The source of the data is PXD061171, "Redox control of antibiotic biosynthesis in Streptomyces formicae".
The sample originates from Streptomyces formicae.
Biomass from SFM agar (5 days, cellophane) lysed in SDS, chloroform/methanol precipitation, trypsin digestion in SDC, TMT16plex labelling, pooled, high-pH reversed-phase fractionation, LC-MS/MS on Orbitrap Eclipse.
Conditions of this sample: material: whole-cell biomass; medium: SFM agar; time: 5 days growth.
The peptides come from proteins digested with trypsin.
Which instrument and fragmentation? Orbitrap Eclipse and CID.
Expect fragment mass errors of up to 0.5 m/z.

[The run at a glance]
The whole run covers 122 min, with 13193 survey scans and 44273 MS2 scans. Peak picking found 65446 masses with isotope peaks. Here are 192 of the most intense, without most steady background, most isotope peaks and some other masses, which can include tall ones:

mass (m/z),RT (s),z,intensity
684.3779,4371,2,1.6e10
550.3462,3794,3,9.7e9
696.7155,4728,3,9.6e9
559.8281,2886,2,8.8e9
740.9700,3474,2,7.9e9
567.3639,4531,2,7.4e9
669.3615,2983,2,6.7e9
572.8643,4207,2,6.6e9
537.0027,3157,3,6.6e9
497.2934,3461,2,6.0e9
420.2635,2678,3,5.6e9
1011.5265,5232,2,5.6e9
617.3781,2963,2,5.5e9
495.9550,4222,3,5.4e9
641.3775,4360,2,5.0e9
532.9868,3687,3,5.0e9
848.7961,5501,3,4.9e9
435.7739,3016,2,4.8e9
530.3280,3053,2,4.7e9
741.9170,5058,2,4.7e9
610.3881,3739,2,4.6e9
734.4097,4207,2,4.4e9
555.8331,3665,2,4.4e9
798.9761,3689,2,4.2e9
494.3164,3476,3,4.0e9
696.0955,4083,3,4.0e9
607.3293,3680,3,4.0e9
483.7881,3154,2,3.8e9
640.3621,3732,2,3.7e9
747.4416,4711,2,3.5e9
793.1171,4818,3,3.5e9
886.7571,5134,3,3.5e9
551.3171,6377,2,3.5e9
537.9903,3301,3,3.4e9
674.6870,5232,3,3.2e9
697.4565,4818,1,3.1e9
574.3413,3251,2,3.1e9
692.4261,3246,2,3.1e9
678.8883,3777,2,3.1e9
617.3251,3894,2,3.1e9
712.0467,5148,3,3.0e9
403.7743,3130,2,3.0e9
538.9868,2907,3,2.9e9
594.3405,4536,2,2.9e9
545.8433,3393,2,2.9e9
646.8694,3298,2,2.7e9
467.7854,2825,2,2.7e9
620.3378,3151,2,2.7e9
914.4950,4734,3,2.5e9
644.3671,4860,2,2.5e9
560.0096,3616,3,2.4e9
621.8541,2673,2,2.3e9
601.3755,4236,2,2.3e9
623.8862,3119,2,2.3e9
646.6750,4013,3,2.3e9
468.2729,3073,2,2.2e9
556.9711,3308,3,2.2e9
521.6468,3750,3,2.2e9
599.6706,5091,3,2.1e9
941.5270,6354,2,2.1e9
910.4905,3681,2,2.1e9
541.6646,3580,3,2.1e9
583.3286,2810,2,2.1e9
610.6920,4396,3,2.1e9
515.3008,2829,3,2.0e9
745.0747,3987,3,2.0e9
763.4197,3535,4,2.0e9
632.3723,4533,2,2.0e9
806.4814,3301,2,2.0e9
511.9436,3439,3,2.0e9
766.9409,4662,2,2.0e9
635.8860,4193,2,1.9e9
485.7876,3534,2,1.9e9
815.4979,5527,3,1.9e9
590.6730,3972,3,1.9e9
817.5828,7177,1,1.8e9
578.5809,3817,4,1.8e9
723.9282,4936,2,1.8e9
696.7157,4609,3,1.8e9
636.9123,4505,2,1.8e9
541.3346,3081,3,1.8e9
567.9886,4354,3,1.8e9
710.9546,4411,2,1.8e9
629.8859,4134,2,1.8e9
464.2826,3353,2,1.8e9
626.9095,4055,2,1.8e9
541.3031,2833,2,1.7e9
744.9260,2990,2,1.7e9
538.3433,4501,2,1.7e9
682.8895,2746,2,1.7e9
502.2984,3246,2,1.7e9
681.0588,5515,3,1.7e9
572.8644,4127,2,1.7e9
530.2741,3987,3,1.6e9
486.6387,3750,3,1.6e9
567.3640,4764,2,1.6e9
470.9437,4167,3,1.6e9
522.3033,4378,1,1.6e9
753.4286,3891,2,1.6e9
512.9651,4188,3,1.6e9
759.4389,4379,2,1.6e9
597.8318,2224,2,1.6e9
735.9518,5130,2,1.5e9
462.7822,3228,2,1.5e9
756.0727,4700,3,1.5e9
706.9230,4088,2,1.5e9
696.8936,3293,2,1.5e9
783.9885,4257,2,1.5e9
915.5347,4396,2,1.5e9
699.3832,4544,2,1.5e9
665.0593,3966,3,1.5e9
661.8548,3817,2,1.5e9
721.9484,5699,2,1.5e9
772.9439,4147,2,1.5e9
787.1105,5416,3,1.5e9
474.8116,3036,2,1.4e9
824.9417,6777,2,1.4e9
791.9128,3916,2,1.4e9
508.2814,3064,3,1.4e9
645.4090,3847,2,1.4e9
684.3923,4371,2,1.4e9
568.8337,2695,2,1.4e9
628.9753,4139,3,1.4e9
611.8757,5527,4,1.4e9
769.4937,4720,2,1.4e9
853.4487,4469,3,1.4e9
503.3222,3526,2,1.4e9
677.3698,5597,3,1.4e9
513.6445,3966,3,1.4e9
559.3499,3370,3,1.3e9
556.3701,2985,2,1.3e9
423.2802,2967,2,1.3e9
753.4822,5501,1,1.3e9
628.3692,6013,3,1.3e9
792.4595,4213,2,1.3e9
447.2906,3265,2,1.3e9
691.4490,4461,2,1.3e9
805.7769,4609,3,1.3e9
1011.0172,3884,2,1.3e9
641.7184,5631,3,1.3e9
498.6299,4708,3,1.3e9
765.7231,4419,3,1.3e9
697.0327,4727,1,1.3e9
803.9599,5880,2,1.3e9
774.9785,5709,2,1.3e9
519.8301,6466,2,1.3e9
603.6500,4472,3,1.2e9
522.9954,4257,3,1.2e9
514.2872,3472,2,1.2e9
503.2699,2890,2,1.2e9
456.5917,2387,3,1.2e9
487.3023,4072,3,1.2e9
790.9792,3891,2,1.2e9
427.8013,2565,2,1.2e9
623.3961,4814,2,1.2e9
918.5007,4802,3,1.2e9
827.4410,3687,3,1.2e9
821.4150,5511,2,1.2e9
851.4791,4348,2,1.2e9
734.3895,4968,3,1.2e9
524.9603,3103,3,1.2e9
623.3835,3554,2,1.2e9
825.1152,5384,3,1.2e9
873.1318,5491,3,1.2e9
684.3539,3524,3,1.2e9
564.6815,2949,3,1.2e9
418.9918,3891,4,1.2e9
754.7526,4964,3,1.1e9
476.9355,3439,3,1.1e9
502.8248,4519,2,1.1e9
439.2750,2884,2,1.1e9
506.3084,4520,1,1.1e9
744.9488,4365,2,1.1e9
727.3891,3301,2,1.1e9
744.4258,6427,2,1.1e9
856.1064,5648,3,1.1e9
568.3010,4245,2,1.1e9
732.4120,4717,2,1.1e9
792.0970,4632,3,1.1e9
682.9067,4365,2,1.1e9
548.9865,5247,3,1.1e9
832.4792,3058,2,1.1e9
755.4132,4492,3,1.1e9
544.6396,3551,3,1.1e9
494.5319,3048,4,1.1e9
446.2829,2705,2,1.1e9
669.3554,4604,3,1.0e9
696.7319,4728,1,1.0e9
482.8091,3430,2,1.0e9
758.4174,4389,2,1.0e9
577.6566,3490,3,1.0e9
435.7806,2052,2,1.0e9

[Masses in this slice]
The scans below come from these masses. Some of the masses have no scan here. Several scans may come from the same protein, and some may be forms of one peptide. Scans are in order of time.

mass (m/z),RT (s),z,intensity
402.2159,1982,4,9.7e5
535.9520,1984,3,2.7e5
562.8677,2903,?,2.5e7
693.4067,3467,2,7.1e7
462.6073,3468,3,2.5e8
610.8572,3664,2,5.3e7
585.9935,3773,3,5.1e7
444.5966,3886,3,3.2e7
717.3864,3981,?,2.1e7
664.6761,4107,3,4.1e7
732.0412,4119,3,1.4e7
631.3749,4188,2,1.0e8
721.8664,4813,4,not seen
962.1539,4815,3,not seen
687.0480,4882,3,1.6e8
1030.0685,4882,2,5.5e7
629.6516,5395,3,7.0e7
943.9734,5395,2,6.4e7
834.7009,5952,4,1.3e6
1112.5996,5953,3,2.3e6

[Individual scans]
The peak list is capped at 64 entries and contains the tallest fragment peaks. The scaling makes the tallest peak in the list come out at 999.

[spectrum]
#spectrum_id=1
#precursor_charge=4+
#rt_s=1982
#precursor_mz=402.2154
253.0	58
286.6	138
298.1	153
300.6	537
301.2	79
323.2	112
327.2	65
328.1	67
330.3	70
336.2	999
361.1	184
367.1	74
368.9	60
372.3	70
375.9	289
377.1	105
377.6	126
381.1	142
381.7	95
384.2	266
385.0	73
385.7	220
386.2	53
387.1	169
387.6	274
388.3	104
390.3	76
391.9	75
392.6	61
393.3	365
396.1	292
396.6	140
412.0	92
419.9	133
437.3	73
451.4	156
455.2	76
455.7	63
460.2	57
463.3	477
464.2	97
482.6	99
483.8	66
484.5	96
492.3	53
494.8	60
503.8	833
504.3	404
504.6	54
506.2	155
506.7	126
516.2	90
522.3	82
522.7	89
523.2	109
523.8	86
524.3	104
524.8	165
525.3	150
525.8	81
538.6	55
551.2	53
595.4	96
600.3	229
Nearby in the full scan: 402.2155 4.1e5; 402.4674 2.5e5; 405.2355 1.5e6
Proposed peptide: (tmtpro)-SAHPSLNPHEGR, probability 0.95
Protein: Peptidase M20 domain-containing protein 2 (KY5_3422c, A0A291Q9G8)
Peak annotations:
ion	m/z
y(3)	361.1
y(5)	595.4
y(7)++	412.0
y(8)++	455.2
y(9)++	503.8
y(9)+++	336.2
b(2)	463.3
b(3)	600.3
b(3)++	300.6
b(7)++	506.2
b(2) M+1	464.2

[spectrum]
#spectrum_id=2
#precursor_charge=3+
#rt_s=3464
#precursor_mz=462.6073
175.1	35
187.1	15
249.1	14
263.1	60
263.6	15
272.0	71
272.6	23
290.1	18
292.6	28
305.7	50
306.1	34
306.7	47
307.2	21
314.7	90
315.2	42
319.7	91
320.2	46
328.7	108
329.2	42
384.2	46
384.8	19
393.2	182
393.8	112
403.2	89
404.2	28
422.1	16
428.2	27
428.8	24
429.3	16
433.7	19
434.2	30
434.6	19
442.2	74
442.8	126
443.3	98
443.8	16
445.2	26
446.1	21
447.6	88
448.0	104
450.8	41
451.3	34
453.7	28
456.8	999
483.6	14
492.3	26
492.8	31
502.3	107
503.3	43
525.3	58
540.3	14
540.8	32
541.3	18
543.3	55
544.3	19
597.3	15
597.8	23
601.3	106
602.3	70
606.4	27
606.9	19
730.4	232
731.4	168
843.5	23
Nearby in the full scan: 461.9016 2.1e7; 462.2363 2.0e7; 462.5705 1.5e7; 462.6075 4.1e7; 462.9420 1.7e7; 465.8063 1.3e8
Proposed peptide: (tmtpro)-HTIEVVIDR, probability 0.99
Protein: UvrABC system protein A (uvrA, A0A291Q5X3)
Peak annotations:
ion	m/z
y(1)	175.1
y(3)	403.2
y(4)	502.3
y(5)	601.3
y(6)	730.4
y(7)	843.5
b(1)	442.2
b(2)	543.3
b(3)++	328.7
b(4)++	393.2
b(5)++	442.8
b(6)++	492.3
b(8)++	606.4
b(2)-H2O	525.3
b(3)-H2O++	319.7
prec-H2O+++	456.8
y(3) M+1	404.2
y(4) M+1	503.3
b(2) M+1	544.3

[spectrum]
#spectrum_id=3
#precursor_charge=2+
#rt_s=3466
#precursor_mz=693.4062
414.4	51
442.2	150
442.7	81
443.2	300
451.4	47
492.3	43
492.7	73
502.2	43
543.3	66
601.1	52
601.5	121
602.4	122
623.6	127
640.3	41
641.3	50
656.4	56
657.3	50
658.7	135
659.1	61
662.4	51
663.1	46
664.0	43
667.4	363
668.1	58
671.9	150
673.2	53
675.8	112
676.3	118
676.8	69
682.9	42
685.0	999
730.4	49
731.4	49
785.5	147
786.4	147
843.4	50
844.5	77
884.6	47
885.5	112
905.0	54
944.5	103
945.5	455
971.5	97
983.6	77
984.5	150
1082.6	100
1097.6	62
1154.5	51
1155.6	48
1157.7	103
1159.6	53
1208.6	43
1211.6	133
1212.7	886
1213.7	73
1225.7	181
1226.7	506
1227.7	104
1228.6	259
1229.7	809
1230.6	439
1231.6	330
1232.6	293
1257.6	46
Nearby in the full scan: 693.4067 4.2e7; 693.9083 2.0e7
The same neutral mass as scan 2, in a different charge state and at about the same time. Recurring here: that scan's b(1), b(2), b(5)++, y(4), y(5), y(6) and y(7).
Proposed peptide: (tmtpro)-HTIEVVIDR, probability 0.99
Protein: UvrABC system protein A (uvrA, A0A291Q5X3)
Peak annotations:
ion	m/z
y(4)	502.2
y(5)	601.5
y(6)	730.4
y(7)	843.4
y(8)	944.5
b(1)	442.2
b(2)	543.3
b(3)	656.4
b(4)	785.5
b(5)	884.6
b(5)++	443.2
b(6)	983.6
b(8)	1211.6
a(1)	414.4

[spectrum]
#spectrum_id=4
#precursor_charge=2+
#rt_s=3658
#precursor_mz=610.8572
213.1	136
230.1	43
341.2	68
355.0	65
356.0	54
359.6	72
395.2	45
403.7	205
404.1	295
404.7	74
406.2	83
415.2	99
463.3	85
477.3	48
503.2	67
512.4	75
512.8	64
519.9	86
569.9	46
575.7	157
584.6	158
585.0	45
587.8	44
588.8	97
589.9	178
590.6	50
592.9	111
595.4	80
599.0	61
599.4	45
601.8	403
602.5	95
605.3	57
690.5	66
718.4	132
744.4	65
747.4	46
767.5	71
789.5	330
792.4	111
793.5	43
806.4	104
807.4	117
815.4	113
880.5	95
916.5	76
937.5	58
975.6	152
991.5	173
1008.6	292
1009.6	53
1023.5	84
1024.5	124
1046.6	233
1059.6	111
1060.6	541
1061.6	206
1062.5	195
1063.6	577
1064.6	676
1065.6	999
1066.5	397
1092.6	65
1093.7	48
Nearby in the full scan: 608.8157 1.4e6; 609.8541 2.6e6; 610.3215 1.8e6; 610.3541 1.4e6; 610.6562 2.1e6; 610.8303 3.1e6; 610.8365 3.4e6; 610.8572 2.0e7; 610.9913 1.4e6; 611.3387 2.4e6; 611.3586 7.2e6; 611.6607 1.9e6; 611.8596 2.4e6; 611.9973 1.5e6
Proposed peptide: (tmtpro)-TAQIAWAR, probability 0.99
Protein: succinate-semialdehyde dehydrogenase (NADP(+)) (KY5_4868, A0A291QED9)
Peak annotations:
ion	m/z
y(4)	503.2
y(6)	744.4
y(7)	815.4
b(1)	406.2
b(2)	477.3
b(3)	605.3
b(4)	718.4
b(5)	789.5
b(6)	975.6
b(7)	1046.6
y(3)-NH3	415.2
y(5)-NH3	599.4
a(4)	690.5
prec-H2O++	601.8

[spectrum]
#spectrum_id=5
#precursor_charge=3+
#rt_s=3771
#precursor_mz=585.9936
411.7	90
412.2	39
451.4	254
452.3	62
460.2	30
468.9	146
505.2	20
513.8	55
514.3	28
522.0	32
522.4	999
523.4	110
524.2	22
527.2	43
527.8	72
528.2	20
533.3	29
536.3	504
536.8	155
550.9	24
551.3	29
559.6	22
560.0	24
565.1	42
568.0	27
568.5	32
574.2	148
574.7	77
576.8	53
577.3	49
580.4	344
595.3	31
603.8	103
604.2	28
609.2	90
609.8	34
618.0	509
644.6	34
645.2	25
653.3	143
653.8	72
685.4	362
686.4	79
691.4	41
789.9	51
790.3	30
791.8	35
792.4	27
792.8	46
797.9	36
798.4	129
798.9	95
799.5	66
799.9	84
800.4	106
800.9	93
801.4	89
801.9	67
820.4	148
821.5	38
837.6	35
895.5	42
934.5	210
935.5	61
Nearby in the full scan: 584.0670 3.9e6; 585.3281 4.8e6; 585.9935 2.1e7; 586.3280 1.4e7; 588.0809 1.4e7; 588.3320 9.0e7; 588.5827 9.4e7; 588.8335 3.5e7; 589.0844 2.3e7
Proposed peptide: (tmtpro)-SLWENHYAK(tmtpro), probability 0.99
Protein: Secreted protein (KY5_4689c, A0A291QDY0)
Peak annotations:
ion	m/z
y(1)	451.4
y(2)	522.4
y(3)	685.4
y(4)++	411.7
y(5)++	468.9
y(6)++	533.3
b(3)	691.4
b(4)	820.4
b(5)	934.5
b(6)++	536.3
b(7)++	618.0
b(8)++	653.3
prec-H2O+++	580.4
y(1) M+1	452.3
y(2) M+1	523.4
y(3) M+1	686.4
b(4) M+1	821.5
b(5) M+1	935.5

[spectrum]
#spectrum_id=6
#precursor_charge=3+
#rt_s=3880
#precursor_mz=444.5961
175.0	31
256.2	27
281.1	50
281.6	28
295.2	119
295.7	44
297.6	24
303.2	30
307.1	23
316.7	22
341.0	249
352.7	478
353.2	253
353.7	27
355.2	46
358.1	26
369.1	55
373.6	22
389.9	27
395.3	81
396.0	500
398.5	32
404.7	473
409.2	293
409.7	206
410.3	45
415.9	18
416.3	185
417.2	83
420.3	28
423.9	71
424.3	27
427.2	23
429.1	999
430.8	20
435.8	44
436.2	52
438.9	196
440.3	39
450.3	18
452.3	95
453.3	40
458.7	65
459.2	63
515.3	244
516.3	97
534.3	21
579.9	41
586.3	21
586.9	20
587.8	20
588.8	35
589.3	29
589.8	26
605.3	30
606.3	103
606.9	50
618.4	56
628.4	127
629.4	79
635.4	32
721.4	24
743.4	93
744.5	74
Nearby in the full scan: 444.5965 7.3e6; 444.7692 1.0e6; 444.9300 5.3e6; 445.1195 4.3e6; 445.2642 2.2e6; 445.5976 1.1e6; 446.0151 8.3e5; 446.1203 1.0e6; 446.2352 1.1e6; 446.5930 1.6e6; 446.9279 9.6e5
Proposed peptide: (tmtpro)-FHDLVLQR, probability 0.99
Protein: succinate-semialdehyde dehydrogenase (NADP(+)) (KY5_4868, A0A291QED9)
Peak annotations:
ion	m/z
y(1)	175.0
y(2)	303.2
y(3)	416.3
y(4)	515.3
y(5)	628.4
y(6)	743.4
b(1)	452.3
b(2)	589.3
b(2)++	295.2
b(3)++	352.7
b(4)++	409.2
b(5)++	458.7
a(1)	424.3
prec-H2O+++	438.9
b(1) M+1	453.3
y(4) M+1	516.3

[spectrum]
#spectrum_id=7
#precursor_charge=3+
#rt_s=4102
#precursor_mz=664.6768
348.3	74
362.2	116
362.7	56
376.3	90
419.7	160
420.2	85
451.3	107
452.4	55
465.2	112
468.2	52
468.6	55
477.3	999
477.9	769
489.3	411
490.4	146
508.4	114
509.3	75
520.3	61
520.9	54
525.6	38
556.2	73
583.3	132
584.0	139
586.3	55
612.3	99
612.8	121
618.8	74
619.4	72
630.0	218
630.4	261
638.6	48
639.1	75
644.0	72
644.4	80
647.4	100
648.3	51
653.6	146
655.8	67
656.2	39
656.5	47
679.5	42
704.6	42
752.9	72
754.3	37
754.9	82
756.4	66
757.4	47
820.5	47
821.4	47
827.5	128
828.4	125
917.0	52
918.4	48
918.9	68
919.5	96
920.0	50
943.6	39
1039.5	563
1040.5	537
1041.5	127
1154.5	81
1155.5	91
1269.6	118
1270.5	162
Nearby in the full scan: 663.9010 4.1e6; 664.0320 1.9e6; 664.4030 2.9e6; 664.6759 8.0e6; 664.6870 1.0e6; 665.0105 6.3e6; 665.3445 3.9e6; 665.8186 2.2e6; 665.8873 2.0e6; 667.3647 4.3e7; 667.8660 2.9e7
Proposed peptide: (tmtpro)-ALPHDDPDASLAFYR, probability 0.99
Protein: Putative lyase (KY5_7978, A0A291QN96)
Peak annotations:
ion	m/z
y(4)	556.2
y(6)	756.4
y(7)	827.5
y(9)	1039.5
y(9)++	520.3
y(10)	1154.5
y(11)	1269.6
b(1)	376.3
b(2)	489.3
b(3)	586.3
b(4)++	362.2
b(5)++	419.7
b(6)++	477.3
b(8)++	583.3
b(9)++	618.8
b(12)++	754.3
b(5)-H2O	820.5
b(10)-H2O++	653.6
a(1)	348.3
b(2) M+1	490.4

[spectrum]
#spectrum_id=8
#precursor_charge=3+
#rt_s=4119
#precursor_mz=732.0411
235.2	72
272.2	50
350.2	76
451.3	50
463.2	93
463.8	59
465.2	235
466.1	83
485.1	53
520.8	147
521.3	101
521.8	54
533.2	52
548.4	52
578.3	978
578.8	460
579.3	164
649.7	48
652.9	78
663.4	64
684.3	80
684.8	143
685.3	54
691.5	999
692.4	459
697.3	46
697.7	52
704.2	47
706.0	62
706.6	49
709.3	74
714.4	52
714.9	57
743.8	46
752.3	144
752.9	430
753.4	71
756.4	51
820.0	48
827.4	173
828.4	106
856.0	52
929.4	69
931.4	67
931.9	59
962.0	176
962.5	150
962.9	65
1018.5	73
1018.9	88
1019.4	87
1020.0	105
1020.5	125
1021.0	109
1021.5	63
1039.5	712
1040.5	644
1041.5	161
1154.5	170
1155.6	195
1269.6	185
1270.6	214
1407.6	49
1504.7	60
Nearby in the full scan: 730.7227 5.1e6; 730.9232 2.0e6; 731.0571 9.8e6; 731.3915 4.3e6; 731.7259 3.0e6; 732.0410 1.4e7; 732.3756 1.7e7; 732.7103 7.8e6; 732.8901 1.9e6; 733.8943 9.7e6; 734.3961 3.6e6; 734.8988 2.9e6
Compared with scan 7, the neutral mass is about 202.09 Da heavier. The peaks in common include scan 7's y(6), y(7), y(9), y(10) and y(11). Shifted by that mass, divided by the ion's charge: scan 7's b(2) to 691.5 (b(4) here), b(8)++ to 684.8 (b(10)++ here).
Proposed peptide: (tmtpro)-TTALPHDDPDASLAFYR, probability 0.99
Protein: Putative lyase (KY5_7978, A0A291QN96)
Peak annotations:
ion	m/z
y(3)	485.1
y(6)	756.4
y(7)	827.4
y(9)	1039.5
y(10)	1154.5
y(11)	1269.6
y(13)++	752.3
b(4)	691.5
b(8)	1155.6
b(10)++	684.8
b(13)++	820.0
b(3) or b(8)++	578.3
b(4) M+1	692.4
y(7) M+1	828.4

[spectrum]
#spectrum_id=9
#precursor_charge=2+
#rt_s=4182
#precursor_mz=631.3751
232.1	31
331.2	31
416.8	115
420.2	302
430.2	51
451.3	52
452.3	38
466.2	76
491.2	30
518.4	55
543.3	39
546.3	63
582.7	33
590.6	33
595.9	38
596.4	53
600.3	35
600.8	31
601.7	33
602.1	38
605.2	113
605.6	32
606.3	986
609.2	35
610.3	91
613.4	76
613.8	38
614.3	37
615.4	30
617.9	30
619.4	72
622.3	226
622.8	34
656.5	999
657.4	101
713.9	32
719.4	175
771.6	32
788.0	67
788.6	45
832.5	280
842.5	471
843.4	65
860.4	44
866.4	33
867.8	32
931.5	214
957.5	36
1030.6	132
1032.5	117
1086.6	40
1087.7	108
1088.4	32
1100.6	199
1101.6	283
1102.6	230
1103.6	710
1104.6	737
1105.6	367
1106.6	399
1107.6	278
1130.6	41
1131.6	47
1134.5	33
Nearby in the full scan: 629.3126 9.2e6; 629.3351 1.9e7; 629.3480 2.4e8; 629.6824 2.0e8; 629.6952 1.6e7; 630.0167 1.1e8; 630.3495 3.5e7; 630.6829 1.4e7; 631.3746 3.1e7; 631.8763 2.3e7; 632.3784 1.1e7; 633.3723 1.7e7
Proposed peptide: (tmtpro)-DADLLVVGR, probability 0.99
Protein: Universal stress protein family (KY5_7212c, A0A291QK80)
Peak annotations:
ion	m/z
y(2)	232.1
y(3)	331.2
y(4)	430.2
y(5)	543.3
y(6)	656.5
y(7)	771.6
y(8)	842.5
b(1)	420.2
b(2)	491.2
b(3)	606.3
b(4)	719.4
b(5)	832.5
b(6)	931.5
b(7)	1030.6
b(8)	1087.7
prec-H2O++	622.3
y(6) M+1	657.4
y(8) M+1	843.4

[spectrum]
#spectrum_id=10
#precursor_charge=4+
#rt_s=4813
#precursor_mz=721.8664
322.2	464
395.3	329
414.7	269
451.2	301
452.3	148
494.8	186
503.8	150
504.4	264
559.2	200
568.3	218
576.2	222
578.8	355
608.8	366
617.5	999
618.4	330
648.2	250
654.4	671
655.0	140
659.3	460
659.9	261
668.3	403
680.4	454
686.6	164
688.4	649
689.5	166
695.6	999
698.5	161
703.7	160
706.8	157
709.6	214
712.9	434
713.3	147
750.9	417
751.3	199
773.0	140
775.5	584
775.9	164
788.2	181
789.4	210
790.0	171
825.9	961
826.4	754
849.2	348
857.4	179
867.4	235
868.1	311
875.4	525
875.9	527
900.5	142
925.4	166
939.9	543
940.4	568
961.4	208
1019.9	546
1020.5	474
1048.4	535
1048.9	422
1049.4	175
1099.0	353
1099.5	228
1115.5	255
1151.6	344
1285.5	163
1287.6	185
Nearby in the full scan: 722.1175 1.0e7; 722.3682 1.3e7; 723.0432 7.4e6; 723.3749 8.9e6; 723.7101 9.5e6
Proposed peptide: (tmtpro)-AGALATGC(cam)EVTLERPEPDYLDFR, probability 0.99
Protein: Peptidase M20 domain-containing protein 2 (KY5_3422c, A0A291Q9G8)
Peak annotations:
ion	m/z
y(2)	322.2
y(5)	713.3
y(6)++	414.7
y(7)	925.4
y(9)	1151.6
y(9)++	576.2
y(12)++	775.5
y(13)++	825.9
y(14)++	875.9
y(15)++	940.4
y(16)++	1019.9
y(16)+++	680.4
y(17)++	1048.4
y(18)++	1099.0
b(3)	504.4
b(4)	617.5
b(5)	688.4
b(11)++	668.3
b(14)++	867.4
b(6) or b(13)++	789.4
b(4) M+1	618.4
b(5) M+1	689.5

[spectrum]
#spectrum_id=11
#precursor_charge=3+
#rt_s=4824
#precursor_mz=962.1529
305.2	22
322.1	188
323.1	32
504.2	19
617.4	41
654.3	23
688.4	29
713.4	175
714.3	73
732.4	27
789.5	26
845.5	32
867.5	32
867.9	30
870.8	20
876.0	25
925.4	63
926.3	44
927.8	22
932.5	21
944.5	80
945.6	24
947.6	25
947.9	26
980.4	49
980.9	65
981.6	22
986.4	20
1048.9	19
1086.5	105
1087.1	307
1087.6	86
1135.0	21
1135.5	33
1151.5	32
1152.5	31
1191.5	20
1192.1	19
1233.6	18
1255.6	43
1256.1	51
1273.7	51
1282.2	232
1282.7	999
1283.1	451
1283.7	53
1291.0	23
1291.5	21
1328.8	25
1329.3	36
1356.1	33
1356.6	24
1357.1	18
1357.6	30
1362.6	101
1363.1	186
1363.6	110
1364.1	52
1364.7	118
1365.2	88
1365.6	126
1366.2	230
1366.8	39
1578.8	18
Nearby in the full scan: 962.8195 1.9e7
The same neutral mass as scan 10, in a different charge state and at about the same time. The peaks in common include scan 10's b(3), b(4), b(5), b(14)++, y(2), y(5), y(7) and y(9).
Proposed peptide: (tmtpro)-AGALATGC(cam)EVTLERPEPDYLDFR, probability 0.99
Protein: Peptidase M20 domain-containing protein 2 (KY5_3422c, A0A291Q9G8)
Peak annotations:
ion	m/z
y(2)	322.1
y(5)	713.4
y(7)	925.4
y(9)	1151.5
y(10)++	654.3
b(3)	504.2
b(4)	617.4
b(5)	688.4
b(9)	1135.5
b(14)++	867.5
b(16)++	980.4
b(18)++	1086.5
b(21)++	1282.2
y(2)-NH3	305.2
y(5) M+1	714.3
y(7) M+1	926.3

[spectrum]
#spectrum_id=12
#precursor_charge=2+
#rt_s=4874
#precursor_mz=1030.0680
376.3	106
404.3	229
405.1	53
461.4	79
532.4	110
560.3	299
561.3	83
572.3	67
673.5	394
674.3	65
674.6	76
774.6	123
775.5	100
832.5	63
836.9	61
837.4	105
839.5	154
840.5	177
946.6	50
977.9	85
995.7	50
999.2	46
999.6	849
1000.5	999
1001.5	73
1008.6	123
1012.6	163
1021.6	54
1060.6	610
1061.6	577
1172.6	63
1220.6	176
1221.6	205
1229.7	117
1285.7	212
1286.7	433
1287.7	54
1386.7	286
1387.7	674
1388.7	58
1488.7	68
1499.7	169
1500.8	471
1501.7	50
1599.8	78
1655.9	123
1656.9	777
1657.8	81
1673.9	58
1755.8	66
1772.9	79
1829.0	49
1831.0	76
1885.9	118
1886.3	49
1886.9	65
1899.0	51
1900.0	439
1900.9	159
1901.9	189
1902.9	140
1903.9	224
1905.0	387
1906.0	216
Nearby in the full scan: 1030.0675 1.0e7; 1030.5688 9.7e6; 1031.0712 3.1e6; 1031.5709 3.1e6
Proposed peptide: (tmtpro)-VGVLTGGGDC(cam)PGLNAVIR, probability 0.90
Protein: Pyrophosphate--fructose 6-phosphate 1-phosphotransferase (pfp, A0A291Q5P3)
Peak annotations:
ion	m/z
y(5)	572.3
y(8)	839.5
y(9)	999.6
y(13)	1285.7
y(14)	1386.7
y(15)	1499.7
y(17)	1655.9
b(1)	404.3
b(2)	461.4
b(3)	560.3
b(4)	673.5
b(5)	774.6
b(9)	1060.6
b(10)	1220.6
a(1)	376.3
a(3)	532.4
b(1) M+1	405.1
b(3) M+1	561.3

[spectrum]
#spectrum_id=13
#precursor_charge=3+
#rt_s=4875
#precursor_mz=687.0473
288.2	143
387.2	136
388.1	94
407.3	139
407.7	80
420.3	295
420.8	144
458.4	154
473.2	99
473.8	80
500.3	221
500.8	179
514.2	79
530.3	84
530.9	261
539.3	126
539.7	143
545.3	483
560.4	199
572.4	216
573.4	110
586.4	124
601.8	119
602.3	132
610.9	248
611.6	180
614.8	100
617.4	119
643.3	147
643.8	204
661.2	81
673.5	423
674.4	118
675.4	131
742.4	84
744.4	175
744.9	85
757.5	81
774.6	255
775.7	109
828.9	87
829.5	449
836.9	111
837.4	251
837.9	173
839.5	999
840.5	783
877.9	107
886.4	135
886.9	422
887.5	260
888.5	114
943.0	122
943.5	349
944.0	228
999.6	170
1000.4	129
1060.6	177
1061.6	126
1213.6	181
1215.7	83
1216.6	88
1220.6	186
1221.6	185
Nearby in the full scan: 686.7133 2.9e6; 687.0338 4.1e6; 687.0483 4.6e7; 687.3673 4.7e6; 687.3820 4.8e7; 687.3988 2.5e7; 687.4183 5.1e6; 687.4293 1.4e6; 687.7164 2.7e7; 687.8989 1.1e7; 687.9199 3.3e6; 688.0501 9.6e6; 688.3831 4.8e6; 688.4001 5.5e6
Same neutral mass as scan 12, in a different charge state and at about the same time. The peaks in common include scan 12's b(3), b(4), b(5), b(9), b(10), y(5), y(8) and y(9).
Proposed peptide: (tmtpro)-VGVLTGGGDC(cam)PGLNAVIR, probability 0.99
Protein: Pyrophosphate--fructose 6-phosphate 1-phosphotransferase (pfp, A0A291Q5P3)
Peak annotations:
ion	m/z
y(2)	288.2
y(3)	387.2
y(4)	458.4
y(5)	572.4
y(7)	742.4
y(8)	839.5
y(8)++	420.3
y(9)	999.6
y(9)++	500.3
y(11)++	586.4
y(12)++	614.8
y(13)++	643.8
b(3)	560.4
b(4)	673.5
b(5)	774.6
b(9)	1060.6
b(9)++	530.9
b(10)	1220.6
b(10)++	610.9
b(13)++	744.4
b(16)++	886.9
b(17)++	943.5
y(5) M+1	573.4
b(4) M+1	674.4
b(5) M+1	775.7
y(9) M+1	1000.4
b(9) M+1	1061.6

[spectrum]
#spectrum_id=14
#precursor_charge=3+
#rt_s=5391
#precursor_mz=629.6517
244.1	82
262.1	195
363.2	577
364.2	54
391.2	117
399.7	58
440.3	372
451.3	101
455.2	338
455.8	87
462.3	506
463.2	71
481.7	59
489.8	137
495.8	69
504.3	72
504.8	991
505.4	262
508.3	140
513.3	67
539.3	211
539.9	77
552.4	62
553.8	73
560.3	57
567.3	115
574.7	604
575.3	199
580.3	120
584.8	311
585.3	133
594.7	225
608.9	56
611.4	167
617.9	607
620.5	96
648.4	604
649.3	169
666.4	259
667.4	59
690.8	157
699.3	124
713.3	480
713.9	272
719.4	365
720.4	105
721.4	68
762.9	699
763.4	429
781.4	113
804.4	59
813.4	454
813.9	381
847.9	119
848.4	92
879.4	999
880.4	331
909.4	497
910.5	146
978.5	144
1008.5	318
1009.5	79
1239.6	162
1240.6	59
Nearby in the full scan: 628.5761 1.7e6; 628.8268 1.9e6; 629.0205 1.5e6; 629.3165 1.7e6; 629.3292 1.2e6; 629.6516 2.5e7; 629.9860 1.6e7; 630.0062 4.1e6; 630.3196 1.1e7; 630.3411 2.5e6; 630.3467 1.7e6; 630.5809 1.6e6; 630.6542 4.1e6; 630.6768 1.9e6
Proposed peptide: (tmtpro)-FDVDQVC(cam)AWVTSR, probability 0.99
Protein: Pyrophosphate--fructose 6-phosphate 1-phosphotransferase (pfp, A0A291Q5P3)
Peak annotations:
ion	m/z
y(2)	262.1
y(3)	363.2
y(4)	462.3
y(5)	648.4
y(6)	719.4
y(7)	879.4
y(7)++	440.3
y(8)	978.5
y(8)++	489.8
y(9)++	553.8
b(2)	567.3
b(3)	666.4
b(4)	781.4
b(5)	909.4
b(6)	1008.5
b(6)++	504.8
b(7)++	584.8
b(8)	1239.6
b(8)++	620.5
b(9)++	713.3
b(10)++	762.9
b(11)++	813.4
y(2)-H2O	244.1
b(6)-H2O++	495.8
b(11)-H2O++	804.4
b(12)-H2O++	847.9
a(2)	539.3
y(10)++ or b(8)-H2O++	611.4
y(3) M+1	364.2
y(4) M+1	463.2
y(5) M+1	649.3
b(3) M+1	667.4
y(6) M+1	720.4
y(7) M+1	880.4
b(5) M+1	910.5
b(6) M+1	1009.5
b(8) M+1	1240.6

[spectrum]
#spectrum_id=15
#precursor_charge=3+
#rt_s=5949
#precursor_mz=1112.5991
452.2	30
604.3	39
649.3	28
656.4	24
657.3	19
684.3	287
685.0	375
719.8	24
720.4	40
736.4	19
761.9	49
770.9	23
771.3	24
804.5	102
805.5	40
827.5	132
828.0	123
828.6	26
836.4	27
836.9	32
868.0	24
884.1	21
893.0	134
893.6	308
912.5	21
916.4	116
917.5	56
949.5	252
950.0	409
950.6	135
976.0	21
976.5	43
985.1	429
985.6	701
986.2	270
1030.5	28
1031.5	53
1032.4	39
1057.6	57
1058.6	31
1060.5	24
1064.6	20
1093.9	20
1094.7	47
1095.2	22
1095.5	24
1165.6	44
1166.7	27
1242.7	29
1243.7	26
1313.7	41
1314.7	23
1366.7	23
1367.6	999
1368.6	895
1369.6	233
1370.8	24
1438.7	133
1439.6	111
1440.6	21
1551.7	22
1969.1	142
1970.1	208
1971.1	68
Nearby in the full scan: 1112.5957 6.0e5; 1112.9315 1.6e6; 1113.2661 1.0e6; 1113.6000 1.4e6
Proposed peptide: (tmtpro)-WITVGPVGQAGTSILLAPPAADPGITEDER, probability 0.90
Protein: Putative lyase (KY5_7978, A0A291QN96)
Peak annotations:
ion	m/z
y(5)	649.3
y(8)	916.4
y(9)	1031.5
y(13)	1367.6
y(13)++	684.3
y(14)	1438.7
y(14)++	719.8
y(15)	1551.7
y(28)++	1366.7
b(2)	604.3
b(4)	804.5
b(7)	1057.6
b(9)	1242.7
b(10)	1313.7
b(11)	1370.8
b(15)++	893.0
b(16)++	950.0
b(17)	1969.1
b(17)++	985.6
b(15)-H2O++	884.1
b(17)-H2O++	976.0
b(4) M+1	805.5
y(8) M+1	917.5
y(9) M+1	1032.4
b(7) M+1	1058.6
b(9) M+1	1243.7
b(10) M+1	1314.7
y(13) M+1	1368.6
y(14) M+1	1439.6
b(17) M+1	1970.1

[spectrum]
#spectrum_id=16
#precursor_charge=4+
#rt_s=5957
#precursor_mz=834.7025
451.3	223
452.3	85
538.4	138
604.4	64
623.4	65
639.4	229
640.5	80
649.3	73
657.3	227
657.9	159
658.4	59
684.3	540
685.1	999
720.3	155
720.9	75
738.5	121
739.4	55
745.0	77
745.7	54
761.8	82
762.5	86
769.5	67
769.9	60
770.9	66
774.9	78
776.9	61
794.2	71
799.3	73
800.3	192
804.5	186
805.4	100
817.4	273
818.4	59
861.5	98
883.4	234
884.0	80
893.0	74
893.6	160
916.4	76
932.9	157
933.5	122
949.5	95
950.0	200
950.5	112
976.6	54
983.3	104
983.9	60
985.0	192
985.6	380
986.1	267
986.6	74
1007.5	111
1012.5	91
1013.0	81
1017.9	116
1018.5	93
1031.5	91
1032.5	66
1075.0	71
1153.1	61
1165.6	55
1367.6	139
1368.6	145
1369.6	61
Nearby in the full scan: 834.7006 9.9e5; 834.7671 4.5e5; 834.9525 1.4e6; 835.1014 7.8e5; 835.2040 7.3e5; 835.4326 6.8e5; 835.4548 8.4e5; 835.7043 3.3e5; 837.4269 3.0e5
The same neutral mass as scan 15, at another charge and at about the same time. Shared peaks include scan 15's b(15)++, b(16)++, b(17)++, y(5), y(8), y(9), y(13) and y(13)++.
Proposed peptide: (tmtpro)-WITVGPVGQAGTSILLAPPAADPGITEDER, probability 0.90
Protein: Putative lyase (KY5_7978, A0A291QN96)
Peak annotations:
ion	m/z
y(5)	649.3
y(6)	762.5
y(8)	916.4
y(9)	1031.5
y(13)	1367.6
y(13)++	684.3
y(18)++	932.9
y(19)++	983.3
y(20)++	1012.5
b(2)	604.4
b(4)	804.5
b(5)	861.5
b(15)++	893.0
b(16)++	950.0
b(17)++	985.6
b(21)++	1153.1
b(15)-H2O++	884.0
b(4) M+1	805.4
y(9) M+1	1032.5
y(13) M+1	1368.6

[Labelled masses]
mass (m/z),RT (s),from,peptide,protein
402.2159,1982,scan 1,(tmtpro)-SAHPSLNPHEGR,Peptidase M20 domain-containing protein 2 (A0A291Q9G8)
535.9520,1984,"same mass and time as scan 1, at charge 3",(tmtpro)-SAHPSLNPHEGR,Peptidase M20 domain-containing protein 2 (A0A291Q9G8)
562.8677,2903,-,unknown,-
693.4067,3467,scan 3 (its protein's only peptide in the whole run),(tmtpro)-HTIEVVIDR,uvrA (rests on one peptide)
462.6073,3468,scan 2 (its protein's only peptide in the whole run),(tmtpro)-HTIEVVIDR,uvrA (rests on one peptide)
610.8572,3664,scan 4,(tmtpro)-TAQIAWAR,succinate-semialdehyde dehydrogenase (NADP(+)) (A0A291QED9)
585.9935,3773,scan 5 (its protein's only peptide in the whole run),(tmtpro)-SLWENHYAK(tmtpro),Secreted protein (A0A291QDY0) (rests on one peptide)
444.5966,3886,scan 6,(tmtpro)-FHDLVLQR,succinate-semialdehyde dehydrogenase (NADP(+)) (A0A291QED9)
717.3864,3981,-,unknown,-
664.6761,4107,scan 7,(tmtpro)-ALPHDDPDASLAFYR,Putative lyase (A0A291QN96)
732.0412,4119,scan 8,(tmtpro)-TTALPHDDPDASLAFYR,Putative lyase (A0A291QN96)
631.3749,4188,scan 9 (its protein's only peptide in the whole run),(tmtpro)-DADLLVVGR,Universal stress protein family (A0A291QK80) (rests on one peptide)
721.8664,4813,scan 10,(tmtpro)-AGALATGC(cam)EVTLERPEPDYLDFR,Peptidase M20 domain-containing protein 2 (A0A291Q9G8)
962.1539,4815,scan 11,(tmtpro)-AGALATGC(cam)EVTLERPEPDYLDFR,Peptidase M20 domain-containing protein 2 (A0A291Q9G8)
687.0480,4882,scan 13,(tmtpro)-VGVLTGGGDC(cam)PGLNAVIR,pfp
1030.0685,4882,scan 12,(tmtpro)-VGVLTGGGDC(cam)PGLNAVIR,pfp
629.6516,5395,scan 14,(tmtpro)-FDVDQVC(cam)AWVTSR,pfp
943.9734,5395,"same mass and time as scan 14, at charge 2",(tmtpro)-FDVDQVC(cam)AWVTSR,pfp
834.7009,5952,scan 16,(tmtpro)-WITVGPVGQAGTSILLAPPAADPGITEDER,Putative lyase (A0A291QN96)
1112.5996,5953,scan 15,(tmtpro)-WITVGPVGQAGTSILLAPPAADPGITEDER,Putative lyase (A0A291QN96)

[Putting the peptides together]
- Scans 1, 10 and 11: 2 peptides of Peptidase M20 domain-containing protein 2 (KY5_3422c, A0A291Q9G8). These scans cover residues 183-194 and 265-287 of its 386 residues.
- Scans 4 and 6: 2 peptides of succinate-semialdehyde dehydrogenase (NADP(+)) (KY5_4868, A0A291QED9). These scans cover residues 79-86 and 99-106 of its 538 residues.
- Scans 7, 8, 15 and 16: 3 peptides of Putative lyase (KY5_7978, A0A291QN96). These scans cover residues 7-23 and 41-70 of its 136 residues.
- Scans 12, 13 and 14: 2 peptides of Pyrophosphate--fructose 6-phosphate 1-phosphotransferase (pfp, A0A291Q5P3). These scans cover residues 3-20 and 197-209 of its 342 residues.